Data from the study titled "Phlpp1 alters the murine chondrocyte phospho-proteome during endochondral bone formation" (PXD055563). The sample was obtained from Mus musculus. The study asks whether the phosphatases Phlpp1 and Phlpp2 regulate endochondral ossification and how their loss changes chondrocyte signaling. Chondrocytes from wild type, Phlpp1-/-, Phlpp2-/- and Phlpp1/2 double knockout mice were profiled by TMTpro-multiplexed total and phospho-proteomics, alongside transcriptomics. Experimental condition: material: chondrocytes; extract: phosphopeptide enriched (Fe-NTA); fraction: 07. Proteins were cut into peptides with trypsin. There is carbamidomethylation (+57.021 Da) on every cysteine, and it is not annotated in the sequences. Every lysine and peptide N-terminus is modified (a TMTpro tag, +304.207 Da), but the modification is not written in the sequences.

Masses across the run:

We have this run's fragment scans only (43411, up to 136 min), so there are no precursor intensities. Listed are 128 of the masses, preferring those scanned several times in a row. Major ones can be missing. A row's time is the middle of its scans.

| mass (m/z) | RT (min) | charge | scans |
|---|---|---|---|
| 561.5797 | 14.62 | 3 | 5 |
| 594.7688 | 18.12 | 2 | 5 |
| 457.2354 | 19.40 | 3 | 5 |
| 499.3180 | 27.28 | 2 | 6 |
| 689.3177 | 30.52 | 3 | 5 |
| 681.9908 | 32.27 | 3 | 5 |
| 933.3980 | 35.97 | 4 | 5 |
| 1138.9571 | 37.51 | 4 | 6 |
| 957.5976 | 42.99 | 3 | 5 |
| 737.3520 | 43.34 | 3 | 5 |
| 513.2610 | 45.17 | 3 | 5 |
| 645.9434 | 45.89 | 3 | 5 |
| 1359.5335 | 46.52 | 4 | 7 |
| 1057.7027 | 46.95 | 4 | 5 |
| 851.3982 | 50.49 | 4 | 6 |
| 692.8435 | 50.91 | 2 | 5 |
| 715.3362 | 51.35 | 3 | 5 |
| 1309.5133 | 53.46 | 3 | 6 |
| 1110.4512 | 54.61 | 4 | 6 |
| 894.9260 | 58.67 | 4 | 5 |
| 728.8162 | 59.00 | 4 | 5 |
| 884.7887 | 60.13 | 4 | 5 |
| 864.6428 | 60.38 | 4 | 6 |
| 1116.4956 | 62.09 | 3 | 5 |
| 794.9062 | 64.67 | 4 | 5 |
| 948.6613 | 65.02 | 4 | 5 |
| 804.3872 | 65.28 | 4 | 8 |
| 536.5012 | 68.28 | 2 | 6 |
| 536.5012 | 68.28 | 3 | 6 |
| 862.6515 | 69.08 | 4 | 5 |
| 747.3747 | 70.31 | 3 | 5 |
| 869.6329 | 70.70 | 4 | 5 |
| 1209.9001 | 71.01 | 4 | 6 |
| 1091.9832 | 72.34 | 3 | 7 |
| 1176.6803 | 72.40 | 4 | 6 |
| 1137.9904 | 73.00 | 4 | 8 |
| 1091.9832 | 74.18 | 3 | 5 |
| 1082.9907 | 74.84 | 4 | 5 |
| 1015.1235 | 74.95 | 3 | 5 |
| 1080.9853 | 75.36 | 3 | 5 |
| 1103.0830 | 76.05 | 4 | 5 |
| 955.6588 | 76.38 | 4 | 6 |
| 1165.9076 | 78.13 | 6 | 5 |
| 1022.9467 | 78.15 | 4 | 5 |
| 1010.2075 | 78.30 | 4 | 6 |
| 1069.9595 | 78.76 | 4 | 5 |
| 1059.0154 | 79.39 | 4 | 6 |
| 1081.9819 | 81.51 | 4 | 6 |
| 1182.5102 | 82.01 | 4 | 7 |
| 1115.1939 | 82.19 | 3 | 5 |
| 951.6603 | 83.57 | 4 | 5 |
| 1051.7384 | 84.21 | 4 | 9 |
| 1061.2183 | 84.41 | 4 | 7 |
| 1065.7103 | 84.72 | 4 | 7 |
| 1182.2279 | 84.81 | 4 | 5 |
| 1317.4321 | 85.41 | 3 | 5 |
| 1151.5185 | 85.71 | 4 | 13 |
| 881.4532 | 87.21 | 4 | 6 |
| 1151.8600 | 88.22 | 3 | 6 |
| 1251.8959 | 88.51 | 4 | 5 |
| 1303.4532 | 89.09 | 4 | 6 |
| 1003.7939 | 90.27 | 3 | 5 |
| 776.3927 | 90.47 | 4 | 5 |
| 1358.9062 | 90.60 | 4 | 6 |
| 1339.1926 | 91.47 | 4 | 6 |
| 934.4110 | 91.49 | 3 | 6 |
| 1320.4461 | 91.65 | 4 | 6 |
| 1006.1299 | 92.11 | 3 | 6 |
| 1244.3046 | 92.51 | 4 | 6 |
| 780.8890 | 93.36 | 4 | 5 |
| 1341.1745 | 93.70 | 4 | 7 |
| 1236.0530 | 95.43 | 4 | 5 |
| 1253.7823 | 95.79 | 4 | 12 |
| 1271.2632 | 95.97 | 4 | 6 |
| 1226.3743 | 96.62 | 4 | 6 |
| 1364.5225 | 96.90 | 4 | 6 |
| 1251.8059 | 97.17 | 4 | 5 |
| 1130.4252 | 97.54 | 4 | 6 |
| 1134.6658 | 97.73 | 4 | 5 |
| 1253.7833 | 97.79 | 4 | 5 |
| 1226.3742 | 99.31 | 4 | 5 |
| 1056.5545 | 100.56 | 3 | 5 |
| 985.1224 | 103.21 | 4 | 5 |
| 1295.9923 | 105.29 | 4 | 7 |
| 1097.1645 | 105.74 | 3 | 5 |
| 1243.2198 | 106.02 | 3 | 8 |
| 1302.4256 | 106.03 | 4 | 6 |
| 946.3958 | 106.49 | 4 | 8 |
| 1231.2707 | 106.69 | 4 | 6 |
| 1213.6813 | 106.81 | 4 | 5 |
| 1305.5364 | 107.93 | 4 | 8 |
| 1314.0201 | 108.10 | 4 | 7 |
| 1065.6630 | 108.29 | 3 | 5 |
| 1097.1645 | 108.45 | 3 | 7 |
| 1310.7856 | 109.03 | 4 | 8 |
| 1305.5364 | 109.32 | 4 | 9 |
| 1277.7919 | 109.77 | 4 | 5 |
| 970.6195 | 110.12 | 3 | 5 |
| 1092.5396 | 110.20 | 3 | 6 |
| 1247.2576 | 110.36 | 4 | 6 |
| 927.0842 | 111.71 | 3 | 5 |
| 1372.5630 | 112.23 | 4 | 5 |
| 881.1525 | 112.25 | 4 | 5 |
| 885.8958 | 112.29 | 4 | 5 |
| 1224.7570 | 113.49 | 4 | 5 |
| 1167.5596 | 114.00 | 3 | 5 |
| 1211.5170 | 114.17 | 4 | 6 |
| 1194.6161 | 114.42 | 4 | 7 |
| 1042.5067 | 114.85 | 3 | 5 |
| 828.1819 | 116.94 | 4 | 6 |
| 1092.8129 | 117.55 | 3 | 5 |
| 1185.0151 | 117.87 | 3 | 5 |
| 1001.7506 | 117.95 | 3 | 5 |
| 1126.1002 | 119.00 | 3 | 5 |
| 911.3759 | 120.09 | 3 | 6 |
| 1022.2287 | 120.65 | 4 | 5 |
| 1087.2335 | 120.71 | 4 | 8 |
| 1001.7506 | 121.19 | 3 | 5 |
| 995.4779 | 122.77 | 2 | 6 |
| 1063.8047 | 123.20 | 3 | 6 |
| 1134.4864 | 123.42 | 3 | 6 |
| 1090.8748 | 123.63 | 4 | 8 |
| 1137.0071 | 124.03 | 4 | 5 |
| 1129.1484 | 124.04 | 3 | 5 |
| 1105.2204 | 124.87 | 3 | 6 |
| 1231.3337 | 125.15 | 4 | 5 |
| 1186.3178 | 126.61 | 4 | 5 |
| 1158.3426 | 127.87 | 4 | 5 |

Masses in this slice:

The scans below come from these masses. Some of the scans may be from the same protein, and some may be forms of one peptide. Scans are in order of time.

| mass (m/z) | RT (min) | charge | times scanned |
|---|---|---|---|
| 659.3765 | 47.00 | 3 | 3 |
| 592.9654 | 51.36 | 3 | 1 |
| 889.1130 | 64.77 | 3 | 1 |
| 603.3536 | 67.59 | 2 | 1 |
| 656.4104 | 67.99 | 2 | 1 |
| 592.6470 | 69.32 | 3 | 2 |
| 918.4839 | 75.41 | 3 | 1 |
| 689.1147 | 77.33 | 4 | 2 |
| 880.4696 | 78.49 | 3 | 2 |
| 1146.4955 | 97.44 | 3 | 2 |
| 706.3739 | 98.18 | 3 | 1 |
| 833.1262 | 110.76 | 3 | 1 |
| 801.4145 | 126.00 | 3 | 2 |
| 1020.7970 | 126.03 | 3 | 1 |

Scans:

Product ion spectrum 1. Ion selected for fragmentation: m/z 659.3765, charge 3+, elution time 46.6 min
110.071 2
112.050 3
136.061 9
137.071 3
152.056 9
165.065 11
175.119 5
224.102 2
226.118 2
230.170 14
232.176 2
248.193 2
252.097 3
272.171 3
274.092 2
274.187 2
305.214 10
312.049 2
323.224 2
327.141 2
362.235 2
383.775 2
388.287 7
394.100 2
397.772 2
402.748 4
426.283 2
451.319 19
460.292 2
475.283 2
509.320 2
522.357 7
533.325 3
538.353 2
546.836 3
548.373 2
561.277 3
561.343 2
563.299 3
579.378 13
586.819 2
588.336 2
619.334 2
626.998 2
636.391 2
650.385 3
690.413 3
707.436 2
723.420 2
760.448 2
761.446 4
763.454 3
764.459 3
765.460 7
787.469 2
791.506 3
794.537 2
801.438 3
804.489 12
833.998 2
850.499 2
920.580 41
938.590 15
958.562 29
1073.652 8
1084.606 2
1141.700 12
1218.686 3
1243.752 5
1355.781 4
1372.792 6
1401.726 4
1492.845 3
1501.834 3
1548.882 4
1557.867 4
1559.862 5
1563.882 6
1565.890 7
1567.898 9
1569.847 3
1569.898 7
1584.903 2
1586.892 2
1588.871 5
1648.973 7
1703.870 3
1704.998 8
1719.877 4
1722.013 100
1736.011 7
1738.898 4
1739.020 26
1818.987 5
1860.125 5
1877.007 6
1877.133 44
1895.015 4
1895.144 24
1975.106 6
Sequence: GKGS[Phospho]PGPQGAK
Estimated probability: 0.99
Identified fragments: 305.214 = intact tag; 362.235 = b1; 397.772 = b2^2; 402.748 = y5^2; 426.283 = b3^2; 451.319 = y1; 509.320 = b5-H3PO4^2; 522.357 = y2; 579.378 = y3; 586.819 = b6^2; 650.385 = b8-H3PO4^2; 690.413 = y4-NH3; 707.436 = y4; 787.469 = y5-NH3; 794.537 = b2; 804.489 = y5; 920.580 = b4-H3PO4; 958.562 = y7; 1084.606 = y9-H3PO4

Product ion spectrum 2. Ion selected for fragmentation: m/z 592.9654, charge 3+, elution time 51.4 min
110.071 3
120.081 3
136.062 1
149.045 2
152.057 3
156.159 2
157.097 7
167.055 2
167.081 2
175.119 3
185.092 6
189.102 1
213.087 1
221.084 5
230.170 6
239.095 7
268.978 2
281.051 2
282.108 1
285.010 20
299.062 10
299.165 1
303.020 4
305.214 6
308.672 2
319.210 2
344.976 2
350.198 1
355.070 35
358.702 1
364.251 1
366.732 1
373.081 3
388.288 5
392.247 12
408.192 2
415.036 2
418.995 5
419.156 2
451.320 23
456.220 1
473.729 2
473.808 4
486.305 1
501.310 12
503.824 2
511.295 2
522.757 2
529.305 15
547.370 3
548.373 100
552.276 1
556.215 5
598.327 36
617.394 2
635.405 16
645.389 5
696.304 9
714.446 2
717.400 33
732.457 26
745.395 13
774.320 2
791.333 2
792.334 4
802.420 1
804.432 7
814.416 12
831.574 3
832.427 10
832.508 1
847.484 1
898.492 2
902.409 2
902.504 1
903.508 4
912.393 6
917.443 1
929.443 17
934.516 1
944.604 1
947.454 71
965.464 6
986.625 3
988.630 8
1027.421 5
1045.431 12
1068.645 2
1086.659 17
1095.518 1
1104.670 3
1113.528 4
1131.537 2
Sequence: SHS[Phospho]FSDPSPK
Estimated probability: 0.99
Identified fragments: 110.071 = Imm-H; 120.081 = Imm-F; 157.097 = internal PS-CO; 167.081 = internal PS-H2O; 185.092 = internal PS; 213.087 = internal DP; 305.214 = intact tag; 364.251 = a1; 366.732 = y4^2; 392.247 = b1; 451.320 = y1; 501.310 = a2; 511.295 = b2-H2O; 522.757 = b7-H3PO4^2; 529.305 = b2; 548.373 = y2; 598.327 = b3-H3PO4; 617.394 = y3-H2O; 635.405 = y3; 696.304 = b3; 714.446 = y4-H2O; 732.457 = y4; 745.395 = b4-H3PO4; 832.427 = b5-H3PO4; 847.484 = y5; 912.393 = b5-H2O; 934.516 = y6; 947.454 = b6-H3PO4; 1027.421 = b6-H2O; 1045.431 = b6; 1131.537 = b8-H3PO4

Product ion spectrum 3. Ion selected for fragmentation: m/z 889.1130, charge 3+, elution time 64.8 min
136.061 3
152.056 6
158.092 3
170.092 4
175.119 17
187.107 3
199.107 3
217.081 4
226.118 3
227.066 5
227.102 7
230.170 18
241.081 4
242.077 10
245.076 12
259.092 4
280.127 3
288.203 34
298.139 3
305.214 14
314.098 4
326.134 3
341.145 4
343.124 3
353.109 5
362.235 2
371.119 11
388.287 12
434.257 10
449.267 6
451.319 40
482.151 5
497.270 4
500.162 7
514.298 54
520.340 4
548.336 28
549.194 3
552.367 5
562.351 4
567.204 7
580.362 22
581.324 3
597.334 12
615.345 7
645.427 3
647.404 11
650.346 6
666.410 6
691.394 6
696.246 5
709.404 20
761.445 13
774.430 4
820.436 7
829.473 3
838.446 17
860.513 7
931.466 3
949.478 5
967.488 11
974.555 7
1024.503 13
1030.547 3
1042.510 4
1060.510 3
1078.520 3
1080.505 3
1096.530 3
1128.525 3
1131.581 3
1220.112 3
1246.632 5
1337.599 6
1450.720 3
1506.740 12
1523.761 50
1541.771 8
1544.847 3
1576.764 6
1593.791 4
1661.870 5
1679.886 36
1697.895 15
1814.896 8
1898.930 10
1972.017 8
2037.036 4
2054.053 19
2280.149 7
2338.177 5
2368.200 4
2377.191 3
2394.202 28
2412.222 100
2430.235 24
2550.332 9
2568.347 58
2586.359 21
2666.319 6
Sequence: GSVVNVNPTNTRPQSDT[Phospho]PEIR
Estimated probability: 0.55
Alternative assignments: GSVVNVNPTNTRPQS[Phospho]DTPEIR, probability 0.30; GSVVNVNPT[Phospho]NTRPQSDTPEIR, probability 0.05; GSVVNVNPTNT[Phospho]RPQSDTPEIR, probability 0.05
Identified fragments, taking the likeliest candidate: 158.092 = y1-NH3; 175.119 = y1; 288.203 = y2; 305.214 = intact tag; 362.235 = b1; 449.267 = b2; 497.270 = y4-NH3; 514.298 = y4; 520.340 = a3; 548.336 = b3; 597.334 = y5-H3PO4; 647.404 = b4; 761.445 = b5; 860.513 = b6; 974.555 = b7; 1024.503 = y9-H3PO4; 1593.791 = y14-H3PO4; 2054.053 = b17-H3PO4; 2280.149 = b19-H3PO4

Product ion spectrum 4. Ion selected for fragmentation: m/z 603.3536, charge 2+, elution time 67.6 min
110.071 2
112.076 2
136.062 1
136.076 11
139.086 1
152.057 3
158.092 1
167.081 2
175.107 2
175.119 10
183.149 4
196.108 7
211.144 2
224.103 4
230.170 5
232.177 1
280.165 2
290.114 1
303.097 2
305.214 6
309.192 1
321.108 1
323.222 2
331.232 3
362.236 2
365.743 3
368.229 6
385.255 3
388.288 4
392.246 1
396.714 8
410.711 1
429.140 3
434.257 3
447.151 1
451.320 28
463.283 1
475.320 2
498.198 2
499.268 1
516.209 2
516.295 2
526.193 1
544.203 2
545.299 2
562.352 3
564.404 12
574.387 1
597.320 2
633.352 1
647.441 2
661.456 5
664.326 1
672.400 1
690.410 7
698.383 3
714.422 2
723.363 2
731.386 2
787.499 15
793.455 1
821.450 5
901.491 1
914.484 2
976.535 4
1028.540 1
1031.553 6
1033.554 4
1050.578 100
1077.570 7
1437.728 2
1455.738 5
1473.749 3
Sequence: GISQMPLR
Estimated probability: 0.90
Identified fragments: 158.092 = y1-NH3; 175.119 = y1; 305.214 = intact tag; 362.236 = b1; 368.229 = y3-NH3; 385.255 = y3; 475.320 = b2; 499.268 = y4-NH3; 516.295 = y4; 562.352 = b3; 672.400 = b4-H2O; 690.410 = b4; 731.386 = y6; 793.455 = a5; 821.450 = b5

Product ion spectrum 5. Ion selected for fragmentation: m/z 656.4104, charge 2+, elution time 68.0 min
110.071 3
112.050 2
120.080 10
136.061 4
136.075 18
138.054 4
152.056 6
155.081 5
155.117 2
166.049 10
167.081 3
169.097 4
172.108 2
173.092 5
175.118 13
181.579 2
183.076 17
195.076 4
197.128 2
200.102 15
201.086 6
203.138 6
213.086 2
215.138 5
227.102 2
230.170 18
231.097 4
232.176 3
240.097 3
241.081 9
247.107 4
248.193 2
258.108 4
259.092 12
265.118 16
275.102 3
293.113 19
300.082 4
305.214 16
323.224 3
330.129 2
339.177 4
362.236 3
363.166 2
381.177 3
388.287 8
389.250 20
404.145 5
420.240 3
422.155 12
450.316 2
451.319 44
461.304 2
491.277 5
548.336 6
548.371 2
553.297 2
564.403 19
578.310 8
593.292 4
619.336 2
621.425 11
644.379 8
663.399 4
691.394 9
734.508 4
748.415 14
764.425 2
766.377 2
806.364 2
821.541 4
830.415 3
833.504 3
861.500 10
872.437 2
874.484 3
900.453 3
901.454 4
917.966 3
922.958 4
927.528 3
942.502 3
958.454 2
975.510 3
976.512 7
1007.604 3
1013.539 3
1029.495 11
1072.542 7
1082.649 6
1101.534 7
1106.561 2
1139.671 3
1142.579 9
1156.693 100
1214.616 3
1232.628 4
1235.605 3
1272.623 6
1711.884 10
Sequence: GESLGIK
Estimated probability: 0.99
Identified fragments: 305.214 = intact tag; 362.236 = b1; 451.319 = y1; 491.277 = b2; 564.403 = y2; 578.310 = b3; 621.425 = y3; 663.399 = a4; 691.394 = b4; 734.508 = y4; 748.415 = b5; 821.541 = y5; 833.504 = a6; 861.500 = b6

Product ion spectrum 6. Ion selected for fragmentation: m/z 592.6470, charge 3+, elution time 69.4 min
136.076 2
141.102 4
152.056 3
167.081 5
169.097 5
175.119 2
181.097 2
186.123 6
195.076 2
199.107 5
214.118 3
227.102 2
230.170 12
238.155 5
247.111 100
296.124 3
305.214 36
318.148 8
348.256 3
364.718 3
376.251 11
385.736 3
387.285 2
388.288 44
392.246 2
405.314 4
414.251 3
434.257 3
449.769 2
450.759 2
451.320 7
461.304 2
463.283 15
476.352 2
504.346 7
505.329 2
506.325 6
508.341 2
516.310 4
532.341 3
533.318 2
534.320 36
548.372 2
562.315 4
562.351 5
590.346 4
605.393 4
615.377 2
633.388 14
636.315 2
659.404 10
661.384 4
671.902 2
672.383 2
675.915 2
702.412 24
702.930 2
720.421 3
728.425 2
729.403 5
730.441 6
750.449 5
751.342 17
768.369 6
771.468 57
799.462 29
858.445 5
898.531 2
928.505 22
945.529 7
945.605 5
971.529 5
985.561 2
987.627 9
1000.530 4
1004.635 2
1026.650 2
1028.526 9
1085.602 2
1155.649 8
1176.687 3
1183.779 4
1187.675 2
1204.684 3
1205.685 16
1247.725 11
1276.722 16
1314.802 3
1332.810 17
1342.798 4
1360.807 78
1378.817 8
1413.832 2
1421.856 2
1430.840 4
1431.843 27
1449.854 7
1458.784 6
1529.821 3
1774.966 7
Sequence: ASAVS[Phospho]PEKAPM
Estimated probability: 0.99
Identified fragments: 141.102 = internal AP-CO; 169.097 = internal AP; 199.107 = internal PE-CO; 227.102 = internal PE; 247.111 = y2; 305.214 = intact tag; 318.148 = y3; 348.256 = a1; 376.251 = b1; 463.283 = b2; 476.352 = internal KA-CO; 504.346 = internal KA; 506.325 = a3; 516.310 = b3-H2O; 534.320 = b3; 562.351 = internal EK; 605.393 = a4; 615.377 = b4-H2O; 633.388 = b4; 659.404 = internal PEK; 702.412 = b5-H3PO4; 730.441 = internal PEKA; 750.449 = y4; 799.462 = b6-H3PO4; 928.505 = b7-H3PO4; 1360.807 = b8-H3PO4; 1431.843 = b9-H3PO4; 1458.784 = b8; 1529.821 = b9

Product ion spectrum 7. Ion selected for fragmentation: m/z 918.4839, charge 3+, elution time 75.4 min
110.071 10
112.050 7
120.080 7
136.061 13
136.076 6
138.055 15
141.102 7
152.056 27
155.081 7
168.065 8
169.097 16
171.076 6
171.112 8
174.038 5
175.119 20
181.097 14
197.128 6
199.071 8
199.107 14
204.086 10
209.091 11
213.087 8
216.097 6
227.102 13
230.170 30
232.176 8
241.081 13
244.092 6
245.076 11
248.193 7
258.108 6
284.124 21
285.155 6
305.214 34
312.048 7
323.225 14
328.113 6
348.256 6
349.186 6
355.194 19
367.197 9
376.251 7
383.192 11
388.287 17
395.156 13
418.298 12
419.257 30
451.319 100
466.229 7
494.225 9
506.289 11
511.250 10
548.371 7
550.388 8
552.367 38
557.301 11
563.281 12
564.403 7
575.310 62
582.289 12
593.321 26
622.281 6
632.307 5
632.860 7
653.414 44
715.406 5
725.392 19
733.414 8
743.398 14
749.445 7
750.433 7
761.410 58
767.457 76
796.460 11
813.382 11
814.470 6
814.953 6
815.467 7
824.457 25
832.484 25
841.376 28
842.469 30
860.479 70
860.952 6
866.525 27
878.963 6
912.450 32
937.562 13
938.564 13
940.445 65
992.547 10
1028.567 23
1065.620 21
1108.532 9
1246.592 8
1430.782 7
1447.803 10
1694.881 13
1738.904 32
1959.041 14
Sequence: NSSPAVPAPT[Phospho]PEGVQAVNTTK
Estimated probability: 0.85
Alternative assignments: NSS[Phospho]PAVPAPTPEGVQAVNTTK, probability 0.15
Identified fragments, taking the likeliest candidate: 141.102 = internal PA-CO; 169.097 = internal PA; 171.112 = internal AV; 197.128 = internal VP; 199.107 = internal PE-CO; 209.091 = internal PE-H2O; 216.097 = internal NT; 227.102 = internal PE; 284.124 = internal PEG; 285.155 = internal GVQ; 305.214 = intact tag; 355.194 = internal SPAV; 383.192 = internal PEGV; 419.257 = b1; 451.319 = y1; 506.289 = b2; 511.250 = internal PEGVQ; 552.367 = y2; 575.310 = b3-H2O; 582.289 = internal PEGVQA; 593.321 = b3; 653.414 = y3; 715.406 = y11-H2O^2; 733.414 = a5; 743.398 = b5-H2O; 749.445 = y4-H2O; 750.433 = y4-NH3; 761.410 = b5; 767.457 = y4; 832.484 = a6; 842.469 = b6-H2O; 860.479 = b6; 866.525 = y5; 937.562 = y6; 938.564 = y6 M+1; 1028.567 = b8; 1065.620 = y7; 1430.782 = y11-NH3; 1447.803 = y11

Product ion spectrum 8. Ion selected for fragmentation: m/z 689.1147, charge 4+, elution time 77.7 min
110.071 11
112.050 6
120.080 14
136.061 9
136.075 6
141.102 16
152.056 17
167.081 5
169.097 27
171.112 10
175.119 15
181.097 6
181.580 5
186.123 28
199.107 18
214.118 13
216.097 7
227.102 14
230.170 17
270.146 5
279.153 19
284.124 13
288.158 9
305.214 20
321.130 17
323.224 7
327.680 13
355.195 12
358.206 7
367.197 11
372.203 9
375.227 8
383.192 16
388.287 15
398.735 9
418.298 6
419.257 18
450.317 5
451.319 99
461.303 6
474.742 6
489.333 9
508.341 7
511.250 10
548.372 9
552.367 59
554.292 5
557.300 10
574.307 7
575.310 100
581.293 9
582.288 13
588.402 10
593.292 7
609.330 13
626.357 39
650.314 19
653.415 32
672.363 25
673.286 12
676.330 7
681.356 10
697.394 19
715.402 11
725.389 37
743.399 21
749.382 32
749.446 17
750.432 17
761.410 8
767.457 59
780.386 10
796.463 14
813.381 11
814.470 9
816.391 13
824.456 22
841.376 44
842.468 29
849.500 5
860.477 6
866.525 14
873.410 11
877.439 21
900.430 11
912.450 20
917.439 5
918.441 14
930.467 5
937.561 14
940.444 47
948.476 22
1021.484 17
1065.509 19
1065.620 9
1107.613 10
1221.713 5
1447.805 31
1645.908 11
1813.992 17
Same neutral mass as scan 7, in a different charge state, but 2 min later. A modification may sit on another residue here, which would move the fragments between the two sites. Shared peaks include that scan's y1, y2, y3, y4, y5, y6, y7 and y11.
Sequence: NSS[Phospho]PAVPAPTPEGVQAVNTTK
Estimated probability: 0.55
Alternative assignments: NS[Phospho]SPAVPAPTPEGVQAVNTTK, probability 0.40
Identified fragments, taking the likeliest candidate: 141.102 = internal PA-CO; 169.097 = internal PA; 171.112 = internal AV; 181.097 = internal PT-H2O; 186.123 = internal VN-CO; 199.107 = internal PT; 214.118 = internal VN; 216.097 = internal NT; 227.102 = internal PE; 270.146 = internal APT; 284.124 = internal PEG; 305.214 = intact tag; 367.197 = internal PAPT; 375.227 = y4-H2O^2; 383.192 = internal PEGV; 419.257 = b1; 451.319 = y1; 511.250 = internal PEGVQ; 552.367 = y2; 575.310 = b3-H3PO4; 581.293 = internal PTPEGV; 582.288 = internal PEGVQA; 593.292 = internal PAPTPE; 653.415 = y3; 672.363 = b4-H3PO4; 673.286 = b3; 715.402 = y11-H2O^2; 743.399 = b5-H3PO4; 749.446 = y4-H2O; 750.432 = y4-NH3; 767.457 = y4; 813.381 = a5; 841.376 = b5; 842.468 = b6-H3PO4; 849.500 = y5-NH3; 866.525 = y5; 912.450 = a6; 937.561 = y6; 940.444 = b6; 1065.620 = y7; 1107.613 = b9-H3PO4; 1221.713 = y9; 1447.805 = y11; 1645.908 = y13; 1813.992 = y15

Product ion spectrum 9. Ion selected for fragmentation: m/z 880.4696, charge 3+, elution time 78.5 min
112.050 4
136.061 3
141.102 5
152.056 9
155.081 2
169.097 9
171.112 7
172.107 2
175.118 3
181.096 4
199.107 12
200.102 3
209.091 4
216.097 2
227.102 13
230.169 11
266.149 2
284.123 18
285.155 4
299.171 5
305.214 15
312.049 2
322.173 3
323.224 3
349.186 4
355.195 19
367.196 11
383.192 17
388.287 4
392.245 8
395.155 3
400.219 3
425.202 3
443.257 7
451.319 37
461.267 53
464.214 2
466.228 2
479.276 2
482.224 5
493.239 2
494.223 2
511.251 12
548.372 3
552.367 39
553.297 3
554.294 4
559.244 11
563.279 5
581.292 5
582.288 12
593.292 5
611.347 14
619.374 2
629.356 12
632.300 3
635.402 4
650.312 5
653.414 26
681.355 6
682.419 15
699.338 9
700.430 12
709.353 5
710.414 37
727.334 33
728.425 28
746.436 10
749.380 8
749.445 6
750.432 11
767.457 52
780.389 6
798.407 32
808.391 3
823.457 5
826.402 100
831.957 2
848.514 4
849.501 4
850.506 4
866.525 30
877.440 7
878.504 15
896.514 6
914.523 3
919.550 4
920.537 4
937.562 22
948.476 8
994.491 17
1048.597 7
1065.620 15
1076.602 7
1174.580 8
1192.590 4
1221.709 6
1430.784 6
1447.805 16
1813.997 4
Relative to scan 7, this peptide measures about 114.04 Da lighter. Recurring here: scan 7's y1, y2, y3, y4, y5, y6, y7 and y11. Shifted by that mass: scan 7's b2 to 392.245 (b1 here).
Sequence: SS[Phospho]PAVPAPTPEGVQAVNTTK
Estimated probability: 0.99
Identified fragments: 141.102 = internal PA-CO; 169.097 = internal PA; 171.112 = internal AV; 172.107 = internal QA-CO; 181.096 = internal PT-H2O; 199.107 = internal PT; 200.102 = internal QA; 209.091 = internal PE-H2O; 216.097 = internal NT; 227.102 = internal PE; 266.149 = internal PAP; 284.123 = internal PEG; 285.155 = internal GVQ; 299.171 = internal VQA; 305.214 = intact tag; 367.196 = internal PAPT; 383.192 = internal PEGV; 392.245 = b1; 425.202 = internal PTPE; 451.319 = y1; 461.267 = b2-H3PO4; 482.224 = internal PTPEG; 511.251 = internal PEGVQ; 552.367 = y2; 559.244 = b2; 581.292 = internal PTPEGV; 582.288 = internal PEGVQA; 593.292 = internal PAPTPE; 629.356 = b4-H3PO4; 635.402 = y3-H2O; 653.414 = y3; 699.338 = a4; 727.334 = b4; 728.425 = b5-H3PO4; 749.445 = y4-H2O; 750.432 = y4-NH3; 767.457 = y4; 798.407 = a5; 808.391 = b5-H2O; 823.457 = y13^2; 826.402 = b5; 848.514 = y5-H2O; 849.501 = y5-NH3; 850.506 = y5-NH3 M+1; 866.525 = y5; 896.514 = b7-H3PO4; 919.550 = y6-H2O; 920.537 = y6-NH3; 937.562 = y6; 994.491 = b7; 1048.597 = y7-NH3; 1065.620 = y7; 1174.580 = b9-H2O; 1192.590 = b9; 1221.709 = y9; 1430.784 = y11-NH3; 1447.805 = y11; 1813.997 = y15

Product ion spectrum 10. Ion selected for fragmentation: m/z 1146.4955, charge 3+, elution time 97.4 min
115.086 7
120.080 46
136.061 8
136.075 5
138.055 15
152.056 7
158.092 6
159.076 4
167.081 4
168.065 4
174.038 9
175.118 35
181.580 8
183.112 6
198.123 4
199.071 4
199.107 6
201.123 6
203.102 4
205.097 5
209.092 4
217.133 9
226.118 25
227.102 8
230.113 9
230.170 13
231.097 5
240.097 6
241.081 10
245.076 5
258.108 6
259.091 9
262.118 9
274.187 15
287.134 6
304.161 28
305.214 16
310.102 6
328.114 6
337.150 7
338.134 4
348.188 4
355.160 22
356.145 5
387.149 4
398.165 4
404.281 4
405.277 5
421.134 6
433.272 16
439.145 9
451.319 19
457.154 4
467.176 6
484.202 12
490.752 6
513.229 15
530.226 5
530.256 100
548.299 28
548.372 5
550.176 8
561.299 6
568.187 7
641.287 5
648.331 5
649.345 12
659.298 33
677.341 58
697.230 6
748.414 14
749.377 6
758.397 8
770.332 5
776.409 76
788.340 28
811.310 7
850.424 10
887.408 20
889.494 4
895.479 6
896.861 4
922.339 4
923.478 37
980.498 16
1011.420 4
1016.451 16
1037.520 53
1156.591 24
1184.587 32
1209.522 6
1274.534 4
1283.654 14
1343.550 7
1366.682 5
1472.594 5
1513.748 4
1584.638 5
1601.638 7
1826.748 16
Sequence: QDEVFGGFVTEPQEES[Phospho]EEEVEEPEER
Estimated probability: 0.99
Identified fragments: 120.080 = Imm-F; 158.092 = y1-NH3; 175.118 = y1; 183.112 = internal VT-H2O; 198.123 = internal PQ-CO; 199.107 = internal EP-CO; 201.123 = internal VT; 203.102 = internal TE-CO; 205.097 = internal FG; 209.092 = internal EP-H2O; 226.118 = internal PQ; 227.102 = internal EP; 230.113 = internal QE-CO; 231.097 = internal TE; 240.097 = internal QE-H2O; 241.081 = internal EE-H2O; 245.076 = internal DE; 258.108 = internal QE; 259.091 = internal EE; 262.118 = internal FGG; 287.134 = y2-NH3; 304.161 = y2; 305.214 = intact tag; 337.150 = internal EPQ-H2O; 338.134 = internal EEP-H2O; 348.188 = internal FVT; 355.160 = internal EPQ; 356.145 = internal EEP; 387.149 = internal QEE; 405.277 = a1; 433.272 = b1; 484.202 = internal EPQE; 513.229 = y4-NH3; 530.256 = y4; 548.299 = b2; 641.287 = y5-H2O; 649.345 = a3; 659.298 = y5; 677.341 = b3; 748.414 = a4; 758.397 = b4-H2O; 770.332 = y6-H2O; 776.409 = b4; 788.340 = y6; 887.408 = y7; 895.479 = a5; 923.478 = b5; 980.498 = b6; 1016.451 = y8; 1037.520 = b7; 1156.591 = a8; 1184.587 = b8; 1274.534 = y10; 1283.654 = b9; 1343.550 = y11-H3PO4; 1366.682 = b10-H2O; 1472.594 = y12-H3PO4; 1513.748 = b11; 1601.638 = y13-H3PO4; 1826.748 = y15-H3PO4

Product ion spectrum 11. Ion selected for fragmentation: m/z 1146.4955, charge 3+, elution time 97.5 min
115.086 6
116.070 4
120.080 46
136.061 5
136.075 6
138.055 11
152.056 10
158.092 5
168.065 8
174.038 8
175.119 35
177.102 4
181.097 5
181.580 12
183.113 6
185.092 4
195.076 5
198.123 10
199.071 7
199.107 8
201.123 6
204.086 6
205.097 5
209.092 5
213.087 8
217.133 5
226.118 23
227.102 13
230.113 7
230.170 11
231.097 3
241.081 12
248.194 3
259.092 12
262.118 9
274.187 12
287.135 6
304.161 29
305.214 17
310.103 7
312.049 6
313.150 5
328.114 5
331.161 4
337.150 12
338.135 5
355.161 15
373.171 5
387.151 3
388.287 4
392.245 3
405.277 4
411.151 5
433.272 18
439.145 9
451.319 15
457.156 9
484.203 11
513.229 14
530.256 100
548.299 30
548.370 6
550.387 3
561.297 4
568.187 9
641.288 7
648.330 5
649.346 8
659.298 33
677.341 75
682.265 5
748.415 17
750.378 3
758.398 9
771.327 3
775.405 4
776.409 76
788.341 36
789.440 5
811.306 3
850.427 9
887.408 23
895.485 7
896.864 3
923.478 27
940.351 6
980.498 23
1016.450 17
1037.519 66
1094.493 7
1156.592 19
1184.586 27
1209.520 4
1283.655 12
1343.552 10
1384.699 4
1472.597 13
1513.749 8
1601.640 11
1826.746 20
The same precursor as scan 10 and at about the same time. The peaks in common include scan 10's b11, y1, y2, y4, y5, y6, y7 and y8.
Sequence: QDEVFGGFVTEPQEES[Phospho]EEEVEEPEER
Estimated probability: 0.99
Identified fragments: 120.080 = Imm-F; 158.092 = y1-NH3; 175.119 = y1; 177.102 = internal FG-CO; 183.113 = internal VT-H2O; 198.123 = internal PQ-CO; 199.107 = internal EP-CO; 201.123 = internal VT; 205.097 = internal FG; 209.092 = internal EP-H2O; 213.087 = internal TE-H2O; 226.118 = internal PQ; 227.102 = internal EP; 231.097 = internal TE; 241.081 = internal EE-H2O; 259.092 = internal EE; 262.118 = internal FGG; 287.135 = y2-NH3; 304.161 = y2; 305.214 = intact tag; 337.150 = internal EPQ-H2O; 355.161 = internal EPQ; 387.151 = internal QEE; 405.277 = a1; 433.272 = b1; 484.203 = internal EPQE; 513.229 = y4-NH3; 530.256 = y4; 548.299 = b2; 641.288 = y5-H2O; 649.346 = a3; 659.298 = y5; 677.341 = b3; 748.415 = a4; 758.398 = b4-H2O; 776.409 = b4; 788.341 = y6; 887.408 = y7; 895.485 = a5; 923.478 = b5; 980.498 = b6; 1016.450 = y8; 1037.519 = b7; 1156.592 = a8; 1184.586 = b8; 1283.655 = b9; 1343.552 = y11-H3PO4; 1384.699 = b10; 1472.597 = y12-H3PO4; 1513.749 = b11; 1601.640 = y13-H3PO4; 1826.746 = y15-H3PO4

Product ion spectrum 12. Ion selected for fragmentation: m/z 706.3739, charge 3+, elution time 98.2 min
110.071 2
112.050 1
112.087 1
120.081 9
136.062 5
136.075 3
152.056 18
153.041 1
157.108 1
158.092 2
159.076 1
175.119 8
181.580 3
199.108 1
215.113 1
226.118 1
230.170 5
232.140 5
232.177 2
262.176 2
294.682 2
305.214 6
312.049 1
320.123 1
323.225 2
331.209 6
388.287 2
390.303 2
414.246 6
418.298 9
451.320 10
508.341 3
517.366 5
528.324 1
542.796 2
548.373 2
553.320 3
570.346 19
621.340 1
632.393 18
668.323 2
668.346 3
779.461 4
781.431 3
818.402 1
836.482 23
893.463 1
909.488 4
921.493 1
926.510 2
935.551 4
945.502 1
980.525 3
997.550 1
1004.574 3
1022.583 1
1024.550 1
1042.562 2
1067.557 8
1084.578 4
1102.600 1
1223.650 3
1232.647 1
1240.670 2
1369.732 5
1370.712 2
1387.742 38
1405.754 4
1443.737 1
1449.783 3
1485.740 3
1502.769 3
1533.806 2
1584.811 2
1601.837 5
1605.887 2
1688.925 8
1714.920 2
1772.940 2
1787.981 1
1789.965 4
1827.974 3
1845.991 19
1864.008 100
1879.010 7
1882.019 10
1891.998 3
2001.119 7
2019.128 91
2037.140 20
Sequence: LVDFGVSAQLDRT[Phospho]VGR
Estimated probability: 0.99
Identified fragments: 112.087 = Imm-R-NH3; 120.081 = Imm-F; 157.108 = y1-H2O; 158.092 = y1-NH3; 175.119 = y1; 215.113 = y2-NH3; 232.140 = y2; 305.214 = intact tag; 320.123 = internal DFG; 331.209 = y3; 390.303 = a1; 414.246 = y4-H3PO4; 418.298 = b1; 517.366 = b2; 542.796 = y10-H3PO4^2; 570.346 = y5-H3PO4; 632.393 = b3; 668.323 = y5; 779.461 = b4; 836.482 = b5; 926.510 = y8-H3PO4; 935.551 = b6; 997.550 = y9-H3PO4; 1004.574 = b7-H2O; 1022.583 = b7; 1084.578 = y10-H3PO4; 1240.670 = y12-H3PO4; 1387.742 = y13-H3PO4; 1449.783 = b11; 1502.769 = y14-H3PO4; 1601.837 = y15-H3PO4; 1605.887 = b12; 1688.925 = b13-H3PO4; 1787.981 = b14-H3PO4

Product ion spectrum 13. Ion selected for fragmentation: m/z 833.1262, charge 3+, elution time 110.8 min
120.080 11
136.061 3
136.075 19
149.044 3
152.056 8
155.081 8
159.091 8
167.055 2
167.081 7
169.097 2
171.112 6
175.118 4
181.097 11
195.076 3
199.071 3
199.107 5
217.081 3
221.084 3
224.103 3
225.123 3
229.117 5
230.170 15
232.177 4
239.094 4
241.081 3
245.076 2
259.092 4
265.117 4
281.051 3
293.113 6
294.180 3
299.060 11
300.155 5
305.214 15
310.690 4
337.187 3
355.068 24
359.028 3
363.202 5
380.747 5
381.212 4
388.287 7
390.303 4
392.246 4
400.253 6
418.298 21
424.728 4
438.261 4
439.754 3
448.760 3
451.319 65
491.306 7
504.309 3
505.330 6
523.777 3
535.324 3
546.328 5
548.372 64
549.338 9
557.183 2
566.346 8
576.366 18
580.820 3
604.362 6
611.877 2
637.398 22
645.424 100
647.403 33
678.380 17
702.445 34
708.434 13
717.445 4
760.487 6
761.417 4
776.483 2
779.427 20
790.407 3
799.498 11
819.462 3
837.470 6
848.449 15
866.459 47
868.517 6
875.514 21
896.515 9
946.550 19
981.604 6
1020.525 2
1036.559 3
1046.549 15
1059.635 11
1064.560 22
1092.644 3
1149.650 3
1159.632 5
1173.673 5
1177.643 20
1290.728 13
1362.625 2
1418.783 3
Sequence: IMETSPTLLQIS[Phospho]PGPPK
Estimated probability: 0.99
Identified fragments: 155.081 = internal PG; 171.112 = internal PT-CO; 181.097 = internal PT-H2O; 199.107 = internal PT; 305.214 = intact tag; 390.303 = a1; 400.253 = y5^2; 418.298 = b1; 451.319 = y1; 491.306 = y7-H3PO4^2; 548.372 = y2; 549.338 = b2; 611.877 = y9-H3PO4^2; 645.424 = y3; 678.380 = b3; 702.445 = y4; 761.417 = b4-H2O; 779.427 = b4; 799.498 = y5; 848.449 = b5-H2O; 866.459 = b5; 868.517 = y6-H3PO4; 981.604 = y7-H3PO4; 1036.559 = a7; 1046.549 = b7-H2O; 1064.560 = b7; 1149.650 = a8; 1159.632 = b8-H2O; 1177.643 = b8; 1290.728 = b9; 1418.783 = b10

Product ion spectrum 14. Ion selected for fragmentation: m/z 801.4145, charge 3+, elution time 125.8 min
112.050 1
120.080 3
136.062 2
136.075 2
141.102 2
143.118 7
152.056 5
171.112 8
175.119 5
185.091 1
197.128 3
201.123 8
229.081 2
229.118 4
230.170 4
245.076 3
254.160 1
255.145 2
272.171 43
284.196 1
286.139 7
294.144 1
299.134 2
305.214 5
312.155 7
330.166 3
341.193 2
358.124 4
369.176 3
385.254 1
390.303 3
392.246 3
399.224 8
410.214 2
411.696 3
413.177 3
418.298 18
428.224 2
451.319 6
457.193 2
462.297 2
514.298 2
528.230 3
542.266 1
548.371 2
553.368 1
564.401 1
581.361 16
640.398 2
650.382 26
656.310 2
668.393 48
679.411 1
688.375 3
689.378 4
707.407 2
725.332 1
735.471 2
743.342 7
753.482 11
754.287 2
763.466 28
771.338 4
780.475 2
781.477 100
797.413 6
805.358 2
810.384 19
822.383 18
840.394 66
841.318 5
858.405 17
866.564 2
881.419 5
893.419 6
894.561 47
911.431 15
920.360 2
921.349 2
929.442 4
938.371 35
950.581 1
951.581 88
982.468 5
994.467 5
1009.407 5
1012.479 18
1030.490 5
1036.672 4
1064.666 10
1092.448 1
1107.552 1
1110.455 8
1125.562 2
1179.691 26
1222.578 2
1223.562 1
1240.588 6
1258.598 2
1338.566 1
Sequence: LYSLLGIDLTAPSNNSS[Phospho]PR
Estimated probability: 0.95
Identified fragments: 136.075 = Imm-Y; 143.118 = internal LG-CO; 171.112 = internal LG; 175.119 = y1; 185.091 = internal PS; 201.123 = internal SL; 229.118 = internal ID; 254.160 = y2-H2O; 255.145 = y2-NH3; 272.171 = y2; 284.196 = internal LLG; 286.139 = internal GID; 299.134 = internal PSN; 305.214 = intact tag; 312.155 = internal DLT-H2O; 330.166 = internal DLT; 341.193 = y3-H3PO4; 390.303 = a1; 399.224 = internal LGID; 413.177 = internal PSNN; 418.298 = b1; 428.224 = y4-H3PO4; 542.266 = y5-H3PO4; 553.368 = a2; 581.361 = b2; 640.398 = a3; 650.382 = b3-H2O; 656.310 = y6-H3PO4; 668.393 = b3; 743.342 = y7-H3PO4; 753.482 = a4; 754.287 = y6; 763.466 = b4-H2O; 781.477 = b4; 840.394 = y8-H3PO4; 841.318 = y7; 866.564 = a5; 894.561 = b5; 911.431 = y17^2; 920.360 = y8-H2O; 921.349 = y8-NH3; 938.371 = y8; 951.581 = b6; 1009.407 = y9; 1012.479 = y10-H3PO4; 1036.672 = a7; 1064.666 = b7; 1092.448 = y10-H2O; 1110.455 = y10; 1125.562 = y11-H3PO4; 1179.691 = b8; 1240.588 = y12-H3PO4; 1338.566 = y12

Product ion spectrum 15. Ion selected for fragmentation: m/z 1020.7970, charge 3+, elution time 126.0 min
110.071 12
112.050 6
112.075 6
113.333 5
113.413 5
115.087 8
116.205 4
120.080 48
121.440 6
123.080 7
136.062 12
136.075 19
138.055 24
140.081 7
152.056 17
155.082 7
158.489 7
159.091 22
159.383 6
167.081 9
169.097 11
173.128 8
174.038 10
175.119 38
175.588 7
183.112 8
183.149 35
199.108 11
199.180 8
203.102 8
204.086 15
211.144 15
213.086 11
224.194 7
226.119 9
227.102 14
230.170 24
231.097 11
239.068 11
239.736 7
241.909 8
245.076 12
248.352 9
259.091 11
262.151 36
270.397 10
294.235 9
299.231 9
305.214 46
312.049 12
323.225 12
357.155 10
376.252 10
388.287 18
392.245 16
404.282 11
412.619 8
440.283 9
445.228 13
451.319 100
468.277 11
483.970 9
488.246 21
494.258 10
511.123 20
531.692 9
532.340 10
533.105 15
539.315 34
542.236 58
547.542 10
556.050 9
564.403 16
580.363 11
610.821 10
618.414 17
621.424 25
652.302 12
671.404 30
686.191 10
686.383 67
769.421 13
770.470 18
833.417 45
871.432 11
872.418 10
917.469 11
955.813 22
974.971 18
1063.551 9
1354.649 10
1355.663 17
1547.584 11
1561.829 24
Sequence: SLLDS[Phospho]DDS[Phospho]SDLLDFALSASRPESR
Estimated probability: 0.50
Alternative assignments: SLLDS[Phospho]DDSS[Phospho]DLLDFALSASRPESR, probability 0.35; none of these, probability 0.15
Identified fragments, taking the likeliest candidate: 120.080 = Imm-F; 175.119 = y1; 262.151 = y2; 305.214 = intact tag; 392.245 = b1; 445.228 = y8^2; 488.246 = y4; 610.821 = y11^2; 618.414 = b3; 871.432 = y8-H2O; 872.418 = y8-NH3; 1561.829 = y14

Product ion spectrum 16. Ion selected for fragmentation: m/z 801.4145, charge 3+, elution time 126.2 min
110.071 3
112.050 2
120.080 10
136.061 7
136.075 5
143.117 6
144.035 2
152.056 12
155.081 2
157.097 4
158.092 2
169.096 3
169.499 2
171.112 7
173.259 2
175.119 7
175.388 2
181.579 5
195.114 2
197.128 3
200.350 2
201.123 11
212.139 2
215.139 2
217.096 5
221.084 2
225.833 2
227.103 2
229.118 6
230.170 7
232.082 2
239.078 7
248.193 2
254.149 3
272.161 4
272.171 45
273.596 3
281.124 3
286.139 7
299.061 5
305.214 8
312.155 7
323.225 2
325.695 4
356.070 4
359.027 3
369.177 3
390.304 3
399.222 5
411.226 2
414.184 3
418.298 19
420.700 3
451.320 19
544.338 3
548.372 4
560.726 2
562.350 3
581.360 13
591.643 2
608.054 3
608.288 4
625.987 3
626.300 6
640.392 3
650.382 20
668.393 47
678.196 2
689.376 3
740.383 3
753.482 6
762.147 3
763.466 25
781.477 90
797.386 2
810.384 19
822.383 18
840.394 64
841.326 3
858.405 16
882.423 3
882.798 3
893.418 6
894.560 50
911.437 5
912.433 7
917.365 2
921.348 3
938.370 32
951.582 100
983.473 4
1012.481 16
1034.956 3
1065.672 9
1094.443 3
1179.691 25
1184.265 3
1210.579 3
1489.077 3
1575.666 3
The same precursor as scan 14. Recurring here: scan 14's b5, b6, b8, y1, y2, y7, y8 and y17^2.
Sequence: LYSLLGIDLTAPSNNSS[Phospho]PR
Estimated probability: 0.85
Alternative assignments: LYSLLGIDLTAPSNNS[Phospho]SPR, probability 0.10; LYSLLGIDLTAPS[Phospho]NNSSPR, probability 0.05
Identified fragments, taking the likeliest candidate: 136.075 = Imm-Y; 143.117 = internal LG-CO; 158.092 = y1-NH3; 169.096 = internal AP; 171.112 = internal LG; 175.119 = y1; 197.128 = internal LT-H2O; 201.123 = internal SL; 215.139 = internal LT; 229.118 = internal ID; 272.171 = y2; 286.139 = internal GID; 305.214 = intact tag; 390.304 = a1; 399.222 = internal LGID; 418.298 = b1; 420.700 = y8-H3PO4^2; 581.360 = b2; 640.392 = a3; 650.382 = b3-H2O; 668.393 = b3; 753.482 = a4; 763.466 = b4-H2O; 781.477 = b4; 840.394 = y8-H3PO4; 841.326 = y7; 894.560 = b5; 911.437 = y17^2; 921.348 = y8-NH3; 938.370 = y8; 951.582 = b6; 1012.481 = y10-H3PO4; 1179.691 = b8

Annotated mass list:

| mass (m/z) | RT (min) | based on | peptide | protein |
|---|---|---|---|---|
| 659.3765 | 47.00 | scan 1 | GKGS[Phospho]PGPQGAK | Tcof1 |
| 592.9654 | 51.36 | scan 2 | SHS[Phospho]FSDPSPK | Map4k4 |
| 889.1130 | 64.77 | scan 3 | GSVVNVNPTNTRPQSDT[Phospho]PEIR (site uncertain) | Map4k4 |
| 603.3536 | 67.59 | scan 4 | GISQMPLR | Atic |
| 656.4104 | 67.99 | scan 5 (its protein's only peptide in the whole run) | GESLGIK | Csrp1 (rests on one peptide) |
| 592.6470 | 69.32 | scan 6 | ASAVS[Phospho]PEKAPM | Tcof1 |
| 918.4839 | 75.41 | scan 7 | NSSPAVPAPT[Phospho]PEGVQAVNTTK (site uncertain) | Tcof1 |
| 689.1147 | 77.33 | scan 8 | NSS[Phospho]PAVPAPTPEGVQAVNTTK (site uncertain) | Tcof1 |
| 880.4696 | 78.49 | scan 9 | SS[Phospho]PAVPAPTPEGVQAVNTTK | Tcof1 |
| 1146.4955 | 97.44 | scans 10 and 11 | QDEVFGGFVTEPQEES[Phospho]EEEVEEPEER | G3bp1 |
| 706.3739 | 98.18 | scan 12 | LVDFGVSAQLDRT[Phospho]VGR | Map4k4 (or a close relative) |
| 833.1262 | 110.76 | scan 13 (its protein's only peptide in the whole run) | IMETSPTLLQIS[Phospho]PGPPK | Rab11fip5 (rests on one peptide) |
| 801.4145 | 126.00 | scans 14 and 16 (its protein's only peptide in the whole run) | LYSLLGIDLTAPSNNSS[Phospho]PR | Sbno1 (rests on one peptide) |
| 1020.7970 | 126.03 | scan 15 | SLLDS[Phospho]DDS[Phospho]SDLLDFALSASRPESR (site uncertain) | Ahdc1 |

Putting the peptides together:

- Scans 1, 6, 7, 8 and 9: 4 peptides of Treacle protein (Tcof1, O08784). These scans cover residues 851-871, 1212-1222 and 1239-1249 of its 1320 residues.
- Scans 2, 3 and 12: 3 peptides of Mitogen-activated protein kinase kinase kinase kinase 4 (Map4k4, P97820). These scans cover residues 168-183, 554-563 and 893-913 of its 1233 residues. 1 of the peptides could also come from a close relative.